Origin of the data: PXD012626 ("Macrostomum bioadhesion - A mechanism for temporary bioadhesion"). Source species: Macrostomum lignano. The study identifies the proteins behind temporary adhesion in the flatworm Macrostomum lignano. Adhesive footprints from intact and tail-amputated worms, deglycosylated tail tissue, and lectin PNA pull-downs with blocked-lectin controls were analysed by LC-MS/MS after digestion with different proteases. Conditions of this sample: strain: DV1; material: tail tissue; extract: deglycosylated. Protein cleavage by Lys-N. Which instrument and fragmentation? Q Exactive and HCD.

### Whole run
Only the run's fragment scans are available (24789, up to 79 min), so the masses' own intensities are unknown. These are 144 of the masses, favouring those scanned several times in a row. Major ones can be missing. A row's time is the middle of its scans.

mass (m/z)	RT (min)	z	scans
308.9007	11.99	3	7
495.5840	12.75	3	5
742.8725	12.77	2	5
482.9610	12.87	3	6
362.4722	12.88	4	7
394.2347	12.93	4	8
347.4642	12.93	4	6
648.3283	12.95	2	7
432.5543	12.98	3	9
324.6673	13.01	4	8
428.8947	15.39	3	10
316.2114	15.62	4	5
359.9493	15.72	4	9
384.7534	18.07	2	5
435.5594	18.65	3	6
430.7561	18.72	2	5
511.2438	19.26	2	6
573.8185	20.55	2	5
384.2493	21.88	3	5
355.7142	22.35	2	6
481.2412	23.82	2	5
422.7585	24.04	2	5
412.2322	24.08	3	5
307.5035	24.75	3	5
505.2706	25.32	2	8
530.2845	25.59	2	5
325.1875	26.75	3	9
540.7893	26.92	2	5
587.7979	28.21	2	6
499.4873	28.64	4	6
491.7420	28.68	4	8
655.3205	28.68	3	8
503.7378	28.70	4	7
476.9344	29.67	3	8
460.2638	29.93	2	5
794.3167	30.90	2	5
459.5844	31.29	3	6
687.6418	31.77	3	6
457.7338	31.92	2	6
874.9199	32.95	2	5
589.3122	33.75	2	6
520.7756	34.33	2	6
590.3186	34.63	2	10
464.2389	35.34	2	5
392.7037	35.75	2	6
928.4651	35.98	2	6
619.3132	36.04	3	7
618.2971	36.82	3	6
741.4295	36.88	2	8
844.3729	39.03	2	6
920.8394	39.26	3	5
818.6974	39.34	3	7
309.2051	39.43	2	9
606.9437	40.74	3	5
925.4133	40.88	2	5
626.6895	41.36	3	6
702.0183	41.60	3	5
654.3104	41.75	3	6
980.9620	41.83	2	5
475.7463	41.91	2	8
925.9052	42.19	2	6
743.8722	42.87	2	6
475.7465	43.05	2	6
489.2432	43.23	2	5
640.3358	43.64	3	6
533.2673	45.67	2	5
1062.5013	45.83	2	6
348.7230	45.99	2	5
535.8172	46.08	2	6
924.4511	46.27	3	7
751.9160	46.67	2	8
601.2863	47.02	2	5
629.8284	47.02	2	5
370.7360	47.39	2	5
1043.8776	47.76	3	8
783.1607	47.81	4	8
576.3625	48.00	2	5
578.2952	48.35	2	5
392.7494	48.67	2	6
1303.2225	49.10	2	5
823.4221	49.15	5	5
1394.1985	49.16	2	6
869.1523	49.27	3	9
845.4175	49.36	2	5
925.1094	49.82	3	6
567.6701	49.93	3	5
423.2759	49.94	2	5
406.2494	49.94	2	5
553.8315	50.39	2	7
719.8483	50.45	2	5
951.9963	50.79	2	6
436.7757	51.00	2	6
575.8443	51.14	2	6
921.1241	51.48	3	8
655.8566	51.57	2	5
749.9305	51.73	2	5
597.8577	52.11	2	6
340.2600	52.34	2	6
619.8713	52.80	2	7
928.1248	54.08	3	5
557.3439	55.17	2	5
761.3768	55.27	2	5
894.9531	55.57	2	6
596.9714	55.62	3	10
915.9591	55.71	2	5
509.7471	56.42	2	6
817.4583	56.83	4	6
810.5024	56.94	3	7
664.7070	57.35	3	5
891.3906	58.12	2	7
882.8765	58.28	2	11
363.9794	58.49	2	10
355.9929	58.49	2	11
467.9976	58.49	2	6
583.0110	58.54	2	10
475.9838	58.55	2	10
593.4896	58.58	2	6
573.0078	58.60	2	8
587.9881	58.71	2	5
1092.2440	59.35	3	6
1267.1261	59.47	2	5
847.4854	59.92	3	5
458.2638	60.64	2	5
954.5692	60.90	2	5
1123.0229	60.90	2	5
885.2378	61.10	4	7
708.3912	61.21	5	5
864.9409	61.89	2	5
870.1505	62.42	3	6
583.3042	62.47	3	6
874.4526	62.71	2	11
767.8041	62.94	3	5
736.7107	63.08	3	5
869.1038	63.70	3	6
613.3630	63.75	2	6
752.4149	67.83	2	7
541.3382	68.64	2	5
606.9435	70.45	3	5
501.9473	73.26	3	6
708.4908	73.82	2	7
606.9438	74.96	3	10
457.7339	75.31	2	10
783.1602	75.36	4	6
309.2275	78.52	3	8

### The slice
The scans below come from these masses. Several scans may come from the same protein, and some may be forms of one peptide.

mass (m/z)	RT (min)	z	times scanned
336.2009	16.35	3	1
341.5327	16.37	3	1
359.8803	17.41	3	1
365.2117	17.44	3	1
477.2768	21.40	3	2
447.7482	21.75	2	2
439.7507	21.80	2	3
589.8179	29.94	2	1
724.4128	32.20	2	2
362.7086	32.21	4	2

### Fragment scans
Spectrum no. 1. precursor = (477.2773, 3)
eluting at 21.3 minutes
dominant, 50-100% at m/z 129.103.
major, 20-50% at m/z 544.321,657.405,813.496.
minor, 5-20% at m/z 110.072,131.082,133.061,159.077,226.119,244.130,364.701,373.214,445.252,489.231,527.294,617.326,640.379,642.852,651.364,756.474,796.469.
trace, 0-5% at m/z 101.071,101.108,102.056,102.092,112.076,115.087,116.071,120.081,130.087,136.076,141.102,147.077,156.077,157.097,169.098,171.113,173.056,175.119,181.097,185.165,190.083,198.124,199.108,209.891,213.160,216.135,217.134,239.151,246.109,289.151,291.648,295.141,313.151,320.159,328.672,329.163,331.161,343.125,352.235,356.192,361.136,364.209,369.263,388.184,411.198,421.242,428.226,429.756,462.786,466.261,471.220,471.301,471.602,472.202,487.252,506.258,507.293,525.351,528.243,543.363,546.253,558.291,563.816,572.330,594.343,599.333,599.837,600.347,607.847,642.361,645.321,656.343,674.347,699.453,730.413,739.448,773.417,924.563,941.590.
Best hit: KSASDKGVLVRVGN [0.99]
From: H15 domain-containing protein (BOX15_Mlig032874g2, A0A267F665)
Fragment ions: internal GV-CO = 129.103, y6 = 657.405, y5 = 544.321, y8 = 813.496, y13++ = 651.364, y6-NH3 = 640.379, y8-NH3 = 796.469, y4 = 445.252, b6 = 617.326, internal SA = 159.077, y5-NH3 = 527.294, y13-NH3++ = 642.852, y7 = 756.474, b5 = 489.231, internal SA-CO = 131.082, internal DK = 244.130, y1 = 133.061, y12++ = 607.847, y9++ = 471.301, internal SDK-H2O = 313.151, internal VL-CO = 185.165, b2-NH3 = 199.108, prec-NH3+++ = 471.602, y11++ = 572.330, y4-NH3 = 428.226, internal SASD = 361.136, y7-NH3 = 739.448, a1 = 101.108, internal GV = 157.097, b5-H2O = 471.220, y9 = 941.590, b2-H2O = 198.124, y13-H2O++ = 642.361, b7-H2O++ = 328.672, internal SDK = 331.161, b5-NH3 = 472.202, b7 = 674.347, y2 = 190.083, b7-H2O = 656.343, y12-NH3++ isotope = 599.837, y12-NH3++ = 599.333, y2-NH3 = 173.056, y9-NH3++ = 462.786, b2 = 216.135, b4-H2O = 356.192, internal SAS = 246.109, b7-NH3++ = 329.163, internal VL = 213.160, internal SDKG = 388.184, y11-NH3++ = 563.816, internal LVR = 369.263, b8 = 773.417, y3 = 289.151, y9-NH3 = 924.563

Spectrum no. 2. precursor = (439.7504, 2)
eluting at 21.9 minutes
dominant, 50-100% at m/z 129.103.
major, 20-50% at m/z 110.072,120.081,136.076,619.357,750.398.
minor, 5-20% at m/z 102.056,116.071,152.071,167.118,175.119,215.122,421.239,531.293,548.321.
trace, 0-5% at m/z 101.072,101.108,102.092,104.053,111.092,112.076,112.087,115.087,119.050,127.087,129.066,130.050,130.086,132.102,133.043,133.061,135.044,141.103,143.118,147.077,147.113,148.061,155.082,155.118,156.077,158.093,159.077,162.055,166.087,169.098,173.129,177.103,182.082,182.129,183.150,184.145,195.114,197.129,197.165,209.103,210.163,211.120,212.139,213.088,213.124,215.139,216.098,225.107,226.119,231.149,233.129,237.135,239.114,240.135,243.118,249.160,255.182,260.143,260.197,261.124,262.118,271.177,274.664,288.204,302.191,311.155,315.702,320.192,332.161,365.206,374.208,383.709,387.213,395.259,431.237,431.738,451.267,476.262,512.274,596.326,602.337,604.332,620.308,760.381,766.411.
Best hit: KMAPYIR [0.99]
From: H15 domain-containing protein (BOX15_Mlig032874g2, A0A267F665)
Fragment ions: y5 = 619.357, y6 = 750.398, imm. Y = 136.076, y4 = 548.321, y1 = 175.119, y4-NH3 = 531.293, a1 = 101.108, imm. R-NH3 = 112.087, b2-NH3 = 243.118, y2-NH3 = 271.177, y4++ = 274.664, internal APY = 332.161, y1-NH3 = 158.093, imm. M = 104.053, y5-NH3 = 602.337, prec-NH3++ = 431.237, b2 = 260.143, internal PYI = 374.208, y2 = 288.204, y3 = 451.267

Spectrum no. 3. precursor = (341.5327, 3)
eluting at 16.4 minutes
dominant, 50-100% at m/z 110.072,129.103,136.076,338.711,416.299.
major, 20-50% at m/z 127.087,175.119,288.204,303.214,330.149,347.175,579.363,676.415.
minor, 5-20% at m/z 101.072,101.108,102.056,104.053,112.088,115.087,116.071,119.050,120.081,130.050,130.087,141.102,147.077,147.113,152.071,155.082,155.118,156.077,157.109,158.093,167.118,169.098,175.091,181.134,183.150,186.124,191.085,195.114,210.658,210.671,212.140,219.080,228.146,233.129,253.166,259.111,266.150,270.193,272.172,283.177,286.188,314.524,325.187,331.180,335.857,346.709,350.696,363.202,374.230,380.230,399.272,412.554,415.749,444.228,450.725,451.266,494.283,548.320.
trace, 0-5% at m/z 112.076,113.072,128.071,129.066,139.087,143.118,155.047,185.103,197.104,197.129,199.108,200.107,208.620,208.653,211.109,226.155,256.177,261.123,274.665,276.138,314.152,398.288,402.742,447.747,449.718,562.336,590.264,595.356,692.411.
Best hit: KM(ox)APYIRK [0.99]
From: H15 domain-containing protein (BOX15_Mlig032874g2, A0A267F665)
Fragment ions: imm. Y = 136.076, y1-H2O = 129.103, y3 = 416.299, y5++ = 338.711, y4 = 579.363, y2 = 303.214, y5 = 676.415, b3 = 347.175, b3-NH3 = 330.149, imm. R-NH3 = 112.088, y1 = 147.113, y1-NH3 = 130.087, prec-NH3+++ = 335.857, y2-NH3 = 286.188, y7-CH4SO++ = 415.749, b2-NH3 = 259.111, b2-CH4SO = 212.140, b3-CH4SO = 283.177, y6++ = 374.230, y3-NH3 = 399.272, b4 = 444.228, a1 = 101.108, b4-CH4SO = 380.230, imm. M = 104.053, y7++ = 447.747, b2 = 276.138, y4-NH3 = 562.336, b5-NH3 = 590.264, y3++ = 208.653, y3-H2O = 398.288

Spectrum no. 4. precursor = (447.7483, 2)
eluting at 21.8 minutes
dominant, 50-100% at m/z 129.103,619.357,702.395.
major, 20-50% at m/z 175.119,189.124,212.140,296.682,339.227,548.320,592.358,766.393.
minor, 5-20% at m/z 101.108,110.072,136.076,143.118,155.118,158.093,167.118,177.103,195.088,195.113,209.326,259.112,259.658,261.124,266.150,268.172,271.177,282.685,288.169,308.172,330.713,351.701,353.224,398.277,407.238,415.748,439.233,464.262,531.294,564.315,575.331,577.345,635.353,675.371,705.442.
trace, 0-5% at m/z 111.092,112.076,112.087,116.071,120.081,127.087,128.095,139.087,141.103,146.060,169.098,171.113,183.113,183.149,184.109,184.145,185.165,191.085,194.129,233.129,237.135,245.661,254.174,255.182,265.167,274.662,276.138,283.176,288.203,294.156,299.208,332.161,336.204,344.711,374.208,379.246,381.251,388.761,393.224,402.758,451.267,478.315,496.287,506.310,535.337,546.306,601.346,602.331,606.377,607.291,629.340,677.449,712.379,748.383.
Against scan 2, the neutral mass is about 16.00 Da heavier. Recurring here: scan 2's y1, y2, y3, y4, y4++ and y5. Shifted by that mass: scan 2's b2 to 276.138, y6 to 766.393.
Best hit: KM(ox)APYIR [0.99]
From: H15 domain-containing protein (BOX15_Mlig032874g2, A0A267F665)
Fragment ions: y5 = 619.357, y6-CH4SO = 702.395, y4 = 548.320, y1 = 175.119, y6 = 766.393, b2-CH4SO = 212.140, prec-CH4SO++ = 415.748, a1 = 101.108, imm. Y = 136.076, prec-NH3++ = 439.233, y4-NH3 = 531.294, y2-NH3 = 271.177, b2-NH3 = 259.112, y4-NH3++ = 266.150, y1-NH3 = 158.093, b3-CH4SO = 283.176, internal APY = 332.161, b2 = 276.138, y4++ = 274.662, y2 = 288.203, y3 = 451.267, y5-NH3 = 602.331, internal PYI = 374.208, imm. R-NH3 = 112.087, b5 = 607.291

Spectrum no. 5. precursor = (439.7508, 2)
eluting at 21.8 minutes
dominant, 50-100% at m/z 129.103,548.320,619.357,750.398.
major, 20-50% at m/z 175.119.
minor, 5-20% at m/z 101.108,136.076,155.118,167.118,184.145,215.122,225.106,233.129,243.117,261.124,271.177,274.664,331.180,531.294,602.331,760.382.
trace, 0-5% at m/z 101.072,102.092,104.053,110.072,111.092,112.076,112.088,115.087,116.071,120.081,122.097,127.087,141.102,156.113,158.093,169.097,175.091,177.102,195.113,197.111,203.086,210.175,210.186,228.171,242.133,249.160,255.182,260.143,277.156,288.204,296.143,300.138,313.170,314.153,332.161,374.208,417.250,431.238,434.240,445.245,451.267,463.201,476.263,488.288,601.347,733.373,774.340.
Same precursor as scan 2 and at about the same time. Recurring here: scan 2's b2, y1, y2, y3, y4, y4++, y5 and y6.
Best hit: KMAPYIR [0.99]
From: H15 domain-containing protein (BOX15_Mlig032874g2, A0A267F665)
Fragment ions: y5 = 619.357, y6 = 750.398, y4 = 548.320, y1 = 175.119, y4-NH3 = 531.294, internal PY = 261.124, b2-NH3 = 243.117, y4++ = 274.664, a1 = 101.108, y2-NH3 = 271.177, y5-NH3 = 602.331, imm. Y = 136.076, internal PY-CO = 233.129, b3 = 331.180, y3 = 451.267, b3-H2O = 313.170, internal APY = 332.161, imm. M = 104.053, y2 = 288.204, b3-NH3 = 314.153, internal PYI = 374.208, b2 = 260.143, prec-NH3++ = 431.238, internal AP = 169.097, b2-H2O = 242.133, y1-NH3 = 158.093, y3-NH3 = 434.240, internal YI-CO = 249.160, internal APYI = 445.245, internal AP-CO = 141.102, imm. R-NH3 = 112.088, internal MA = 203.086, internal MA-CO = 175.091, internal MAPY = 463.201, internal MAP = 300.138, internal YI = 277.156, y6-NH3 = 733.373

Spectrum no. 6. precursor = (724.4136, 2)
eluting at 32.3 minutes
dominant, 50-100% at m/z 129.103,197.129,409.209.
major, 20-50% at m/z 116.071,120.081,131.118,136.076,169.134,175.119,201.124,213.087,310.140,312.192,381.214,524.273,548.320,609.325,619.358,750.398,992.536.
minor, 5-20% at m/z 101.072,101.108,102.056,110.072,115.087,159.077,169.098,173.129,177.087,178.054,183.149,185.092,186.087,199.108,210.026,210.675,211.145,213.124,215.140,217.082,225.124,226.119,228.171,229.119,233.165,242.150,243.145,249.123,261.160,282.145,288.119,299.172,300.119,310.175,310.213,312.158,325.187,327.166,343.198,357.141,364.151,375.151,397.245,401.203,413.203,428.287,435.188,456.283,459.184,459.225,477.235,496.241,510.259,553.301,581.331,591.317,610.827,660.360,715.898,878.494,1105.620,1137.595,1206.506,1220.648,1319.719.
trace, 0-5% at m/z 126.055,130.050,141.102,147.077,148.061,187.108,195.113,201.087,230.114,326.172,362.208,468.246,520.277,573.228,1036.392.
Against scan 5, the neutral mass is about 569.33 Da heavier. Shared peaks include scan 5's y1, y4, y5 and y6.
Best hit: KVDINKMAPYIR [0.99]
From: H15 domain-containing protein (BOX15_Mlig032874g2, A0A267F665)
Fragment ions: y6 = 750.398, y8 = 992.536, imm. Y = 136.076, y5 = 619.358, y1 = 175.119, y4 = 548.320, y10 = 1220.648, y7 = 878.494, b3 = 343.198, y10++ = 610.827, prec-NH3++ = 715.898, y9 = 1105.620, a4 = 428.287, y11++ = 660.360, b4 = 456.283, a1 = 101.108, b3-H2O = 325.187, b5-NH3 = 553.301, b2 = 228.171, b2-NH3 = 211.145, y11 = 1319.719, b3-NH3 = 326.172

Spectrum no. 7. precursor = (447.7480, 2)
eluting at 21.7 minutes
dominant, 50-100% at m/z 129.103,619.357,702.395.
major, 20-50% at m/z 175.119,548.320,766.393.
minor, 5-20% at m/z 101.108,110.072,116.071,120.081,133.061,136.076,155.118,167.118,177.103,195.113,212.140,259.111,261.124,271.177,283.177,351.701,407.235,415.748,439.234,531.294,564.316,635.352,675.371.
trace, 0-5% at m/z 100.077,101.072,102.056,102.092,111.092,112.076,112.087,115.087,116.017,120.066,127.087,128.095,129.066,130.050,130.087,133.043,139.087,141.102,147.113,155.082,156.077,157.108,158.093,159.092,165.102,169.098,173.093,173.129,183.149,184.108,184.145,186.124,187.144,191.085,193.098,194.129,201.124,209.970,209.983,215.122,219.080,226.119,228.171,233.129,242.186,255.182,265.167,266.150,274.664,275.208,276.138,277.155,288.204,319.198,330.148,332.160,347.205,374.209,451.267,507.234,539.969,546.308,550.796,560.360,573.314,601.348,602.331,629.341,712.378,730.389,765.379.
The same precursor as scan 4 and at about the same time. Shared peaks include scan 4's b2, y1, y2, y3, y4, y4++, y5 and y6.
Best hit: KM(ox)APYIR [0.99]
From: H15 domain-containing protein (BOX15_Mlig032874g2, A0A267F665)
Fragment ions: y5 = 619.357, y6-CH4SO = 702.395, y4 = 548.320, y1 = 175.119, y6 = 766.393, b2-CH4SO = 212.140, prec-CH4SO++ = 415.748, imm. Y = 136.076, a1 = 101.108, y4-NH3 = 531.294, prec-NH3++ = 439.234, b3-CH4SO = 283.177, y2-NH3 = 271.177, b2-NH3 = 259.111, y1-NH3 = 158.093, y4-NH3++ = 266.150, b2 = 276.138, y2 = 288.204, imm. R-NH3 = 112.087, y5-NH3 = 602.331, y4++ = 274.664, y3 = 451.267, internal APY = 332.160, internal PYI = 374.209, y1-H2O = 157.108, b3-NH3 = 330.148

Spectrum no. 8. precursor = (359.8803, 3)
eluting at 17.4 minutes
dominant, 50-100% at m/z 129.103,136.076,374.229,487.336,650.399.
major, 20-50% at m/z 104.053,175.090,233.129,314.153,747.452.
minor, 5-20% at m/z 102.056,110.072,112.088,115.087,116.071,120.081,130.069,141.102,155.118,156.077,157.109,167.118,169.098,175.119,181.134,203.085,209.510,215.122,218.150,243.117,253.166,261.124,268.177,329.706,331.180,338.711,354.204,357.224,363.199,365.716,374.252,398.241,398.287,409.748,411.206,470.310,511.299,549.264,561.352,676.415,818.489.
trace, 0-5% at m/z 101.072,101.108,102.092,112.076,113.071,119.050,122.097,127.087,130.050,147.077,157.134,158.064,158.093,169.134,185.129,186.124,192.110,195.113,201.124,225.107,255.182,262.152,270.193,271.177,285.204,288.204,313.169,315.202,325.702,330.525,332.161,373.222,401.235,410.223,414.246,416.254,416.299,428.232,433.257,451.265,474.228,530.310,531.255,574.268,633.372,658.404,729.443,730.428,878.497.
Against scan 5, this peptide measures about 199.13 Da heavier. Shared peaks include scan 5's b3. Moved by the same mass, divided by the ion's charge: that scan's y1 to 374.252 (y3 here), y2 to 487.336 (y4 here), y3 to 650.399 (y5 here), y4 to 747.452 (y6 here), y4++ to 374.229 (y6++ here).
Best hit: KMAPYIRKA [0.99]
From: H15 domain-containing protein (BOX15_Mlig032874g2, A0A267F665)
Fragment ions: y6++ = 374.229, imm. Y = 136.076, y4 = 487.336, y5 = 650.399, y6 = 747.452, internal MA-CO = 175.090, b3-NH3 = 314.153, internal PY-CO = 233.129, imm. M = 104.053, y3 = 374.252, internal AP-CO = 141.102, y7++ = 409.748, internal MA = 203.085, b3 = 331.180, b2-NH3 = 243.117, internal PY = 261.124, y4-NH3 = 470.310, internal AP = 169.098, y3-NH3 = 357.224, internal IRK = 398.287, prec-NH3+++ = 354.204, y7 = 818.489, imm. R-NH3 = 112.088, b4-NH3 = 411.206, y2 = 218.150, y6-NH3++ = 365.716, internal YIRK = 561.352, b4 = 428.232, internal PYIRK = 658.404, internal RK = 285.204, internal IR = 270.193, y6-NH3 = 730.428, a1 = 101.108, internal PYIR = 530.310, y5-NH3 = 633.372, y2-NH3 = 201.124, y5++ = 325.702, b3-H2O = 313.169, y7-NH3++ = 401.235, internal YIR = 433.257, internal APY = 332.161, b5-NH3 = 574.268, b4-H2O = 410.223

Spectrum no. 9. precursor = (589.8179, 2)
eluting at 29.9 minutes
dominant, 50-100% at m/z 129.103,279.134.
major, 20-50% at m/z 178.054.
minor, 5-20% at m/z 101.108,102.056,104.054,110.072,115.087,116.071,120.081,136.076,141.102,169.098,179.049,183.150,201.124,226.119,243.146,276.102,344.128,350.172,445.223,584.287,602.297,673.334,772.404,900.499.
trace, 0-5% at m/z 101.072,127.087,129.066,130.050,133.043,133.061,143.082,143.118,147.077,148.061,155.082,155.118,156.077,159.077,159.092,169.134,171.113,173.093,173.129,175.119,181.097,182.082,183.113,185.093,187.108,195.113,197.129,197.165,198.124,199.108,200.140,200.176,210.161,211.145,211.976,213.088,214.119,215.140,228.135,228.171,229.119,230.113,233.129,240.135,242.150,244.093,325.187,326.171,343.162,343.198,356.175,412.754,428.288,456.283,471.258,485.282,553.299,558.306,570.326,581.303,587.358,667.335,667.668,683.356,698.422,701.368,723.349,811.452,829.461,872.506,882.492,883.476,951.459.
Relative to scan 6, this peptide measures about 269.19 Da lighter. Recurring here: scan 6's b2, b3 and b4. Shifted by that mass: that scan's y4 to 279.134 (y2 here), y5 to 350.172 (y3 here), y8 to 723.349 (y6 here), y10 to 951.459 (y8 here).
Best hit: KVDINKMAPY [0.99]
From: H15 domain-containing protein (BOX15_Mlig032874g2, A0A267F665)
Fragment ions: y2 = 279.134, imm. Y = 136.076, b8 = 900.499, imm. M = 104.054, y3 = 350.172, internal NKMA = 445.223, a1 = 101.108, b7-H2O = 811.452, b2 = 228.171, b3 = 343.198, b8-NH3 = 883.476, internal DIN = 343.162, y1 = 182.082, b2-H2O = 210.161, b2-NH3 = 211.145, internal DINK = 471.258, y8 = 951.459, b3-H2O = 325.187, b5-NH3 = 553.299, b6 = 698.422, a4 = 428.288, b5 = 570.326, a2 = 200.176, prec-NH3++ = 581.303, a8 = 872.506, b4 = 456.283, b8-H2O = 882.492, b3-NH3 = 326.171, b7 = 829.461, y6 = 723.349

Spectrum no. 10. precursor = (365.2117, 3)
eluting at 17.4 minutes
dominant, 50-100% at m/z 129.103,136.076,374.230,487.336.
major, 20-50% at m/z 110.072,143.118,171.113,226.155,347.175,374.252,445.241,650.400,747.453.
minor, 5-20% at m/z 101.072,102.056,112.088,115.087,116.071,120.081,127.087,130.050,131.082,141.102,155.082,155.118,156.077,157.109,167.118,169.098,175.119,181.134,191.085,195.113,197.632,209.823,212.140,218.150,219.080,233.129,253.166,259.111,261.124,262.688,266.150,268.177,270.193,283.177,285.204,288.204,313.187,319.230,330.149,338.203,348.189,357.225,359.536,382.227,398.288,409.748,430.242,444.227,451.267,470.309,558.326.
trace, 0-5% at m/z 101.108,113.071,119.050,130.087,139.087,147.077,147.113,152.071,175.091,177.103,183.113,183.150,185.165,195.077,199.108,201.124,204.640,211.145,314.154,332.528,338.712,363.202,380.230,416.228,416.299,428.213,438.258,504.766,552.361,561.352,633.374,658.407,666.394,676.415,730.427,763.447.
Compared with scan 8, the neutral mass is about 15.99 Da heavier. The peaks in common include that scan's y2, y3, y4, y5, y6, y6++ and y7++. Shifted by that mass: scan 8's b3 to 347.175, b4 to 444.227.
Best hit: KM(ox)APYIRKA [0.99]
From: H15 domain-containing protein (BOX15_Mlig032874g2, A0A267F665)
Fragment ions: imm. Y = 136.076, y6++ = 374.230, y4 = 487.336, y6 = 747.453, y5 = 650.400, y3 = 374.252, b3 = 347.175, b3-NH3 = 330.149, y4-NH3 = 470.309, y3-NH3 = 357.225, internal IRK = 398.288, imm. R-NH3 = 112.088, y7++ = 409.748, b2-NH3 = 259.111, b2-CH4SO = 212.140, b4 = 444.227, y2 = 218.150, b3-CH4SO = 283.177, prec-NH3+++ = 359.536, b4-CH4SO = 380.230, a1 = 101.108, y2-NH3 = 201.124, y6-NH3 = 730.427, internal PYIRK = 658.407, y5-NH3 = 633.374, internal YIRK = 561.352

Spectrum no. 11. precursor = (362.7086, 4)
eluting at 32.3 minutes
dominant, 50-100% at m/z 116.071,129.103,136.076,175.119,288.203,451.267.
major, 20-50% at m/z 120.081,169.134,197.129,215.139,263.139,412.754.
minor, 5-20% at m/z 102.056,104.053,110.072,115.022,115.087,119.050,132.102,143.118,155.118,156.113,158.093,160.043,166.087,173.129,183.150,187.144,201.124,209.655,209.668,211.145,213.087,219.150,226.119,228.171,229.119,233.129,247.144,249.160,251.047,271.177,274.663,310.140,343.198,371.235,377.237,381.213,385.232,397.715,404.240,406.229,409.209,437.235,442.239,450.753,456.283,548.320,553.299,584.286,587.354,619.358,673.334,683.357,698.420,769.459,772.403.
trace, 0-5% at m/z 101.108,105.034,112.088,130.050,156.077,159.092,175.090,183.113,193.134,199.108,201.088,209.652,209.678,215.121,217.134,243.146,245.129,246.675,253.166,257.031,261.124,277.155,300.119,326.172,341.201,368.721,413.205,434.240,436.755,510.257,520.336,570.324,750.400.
The same neutral mass as scan 6, in a different charge state and at about the same time. Shared peaks include that scan's b2, b3, b4, y1, y4, y5 and y6.
Best hit: KVDINKMAPYIR [0.99]
From: H15 domain-containing protein (BOX15_Mlig032874g2, A0A267F665)
Fragment ions: y2 = 288.203, imm. Y = 136.076, y1 = 175.119, y3 = 451.267, y4 = 548.320, imm. M = 104.053, y2-NH3 = 271.177, y1-NH3 = 158.093, y4++ = 274.663, b3 = 343.198, b8++ = 450.753, b7-H2O++ = 406.229, b2-NH3 = 211.145, b5-NH3 = 553.299, y5 = 619.358, b8-NH3++ = 442.239, b6 = 698.420, b2 = 228.171, b4 = 456.283, b3-NH3 = 326.172, a1 = 101.108, y3-NH3 = 434.240, imm. R-NH3 = 112.088, y6 = 750.400, b6-NH3++ = 341.201, b5 = 570.324

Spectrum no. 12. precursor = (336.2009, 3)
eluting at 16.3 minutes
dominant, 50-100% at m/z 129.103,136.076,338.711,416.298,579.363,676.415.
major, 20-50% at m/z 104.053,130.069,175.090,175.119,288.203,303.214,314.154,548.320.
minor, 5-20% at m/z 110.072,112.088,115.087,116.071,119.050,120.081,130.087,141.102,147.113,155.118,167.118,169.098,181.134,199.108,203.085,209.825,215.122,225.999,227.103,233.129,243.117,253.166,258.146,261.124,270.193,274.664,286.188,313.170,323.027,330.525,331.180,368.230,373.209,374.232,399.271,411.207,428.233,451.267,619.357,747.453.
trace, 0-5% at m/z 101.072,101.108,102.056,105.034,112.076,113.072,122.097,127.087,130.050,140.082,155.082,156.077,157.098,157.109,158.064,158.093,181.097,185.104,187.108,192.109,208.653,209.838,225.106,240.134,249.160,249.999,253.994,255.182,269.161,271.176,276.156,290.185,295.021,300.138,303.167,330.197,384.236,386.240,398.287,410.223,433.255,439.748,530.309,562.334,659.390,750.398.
Against scan 3, this peptide measures about 16.00 Da lighter. Shared peaks include that scan's y1, y2, y3, y3++, y4, y5, y5++ and y6++. Shifted by that mass, divided by the ion's charge: scan 3's b3 to 331.180, b4 to 428.233, y7++ to 439.748.
Best hit: KMAPYIRK [0.99]
From: H15 domain-containing protein (BOX15_Mlig032874g2, A0A267F665)
Fragment ions: imm. Y = 136.076, y5++ = 338.711, y3 = 416.298, y1-H2O = 129.103, y4 = 579.363, y5 = 676.415, internal MA-CO = 175.090, b3-NH3 = 314.154, y2 = 303.214, imm. M = 104.053, b3 = 331.180, internal PY-CO = 233.129, y1-NH3 = 130.087, b2-NH3 = 243.117, y1 = 147.113, internal MA = 203.085, y6++ = 374.232, y2-NH3 = 286.188, b4-NH3 = 411.207, internal AP = 169.098, prec-NH3+++ = 330.525, y6 = 747.453, internal AP-CO = 141.102, y3-NH3 = 399.271, internal PY = 261.124, imm. R-NH3 = 112.088, internal IR = 270.193, b4 = 428.233, b3-H2O = 313.170, y4-NH3 = 562.334, a1 = 101.108, internal YIR = 433.255, internal PYIR = 530.309, y7++ = 439.748, prec-H2O+++ = 330.197, y5-NH3 = 659.390, y3-H2O = 398.287, b4-H2O = 410.223, y4++ = 290.185, internal MAP = 300.138, y3++ = 208.653

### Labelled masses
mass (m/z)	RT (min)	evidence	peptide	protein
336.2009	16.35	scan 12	KMAPYIRK	H15 domain-containing protein (A0A267F665)
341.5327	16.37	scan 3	KM(ox)APYIRK	H15 domain-containing protein (A0A267F665)
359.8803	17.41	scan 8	KMAPYIRKA	H15 domain-containing protein (A0A267F665)
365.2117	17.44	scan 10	KM(ox)APYIRKA	H15 domain-containing protein (A0A267F665)
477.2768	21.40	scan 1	KSASDKGVLVRVGN	H15 domain-containing protein (A0A267F665)
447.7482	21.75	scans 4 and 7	KM(ox)APYIR	H15 domain-containing protein (A0A267F665)
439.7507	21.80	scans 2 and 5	KMAPYIR	H15 domain-containing protein (A0A267F665)
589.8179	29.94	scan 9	KVDINKMAPY	H15 domain-containing protein (A0A267F665)
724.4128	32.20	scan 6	KVDINKMAPYIR	H15 domain-containing protein (A0A267F665)
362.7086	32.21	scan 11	KVDINKMAPYIR	H15 domain-containing protein (A0A267F665)

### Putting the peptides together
- Scans 1, 2, 3, 4, 5, 6, 7, 8, 9, 10, 11 and 12: 6 peptides of H15 domain-containing protein (BOX15_Mlig032874g2, A0A267F665). These scans cover residues 63-76 and 78-91 of its 219 residues.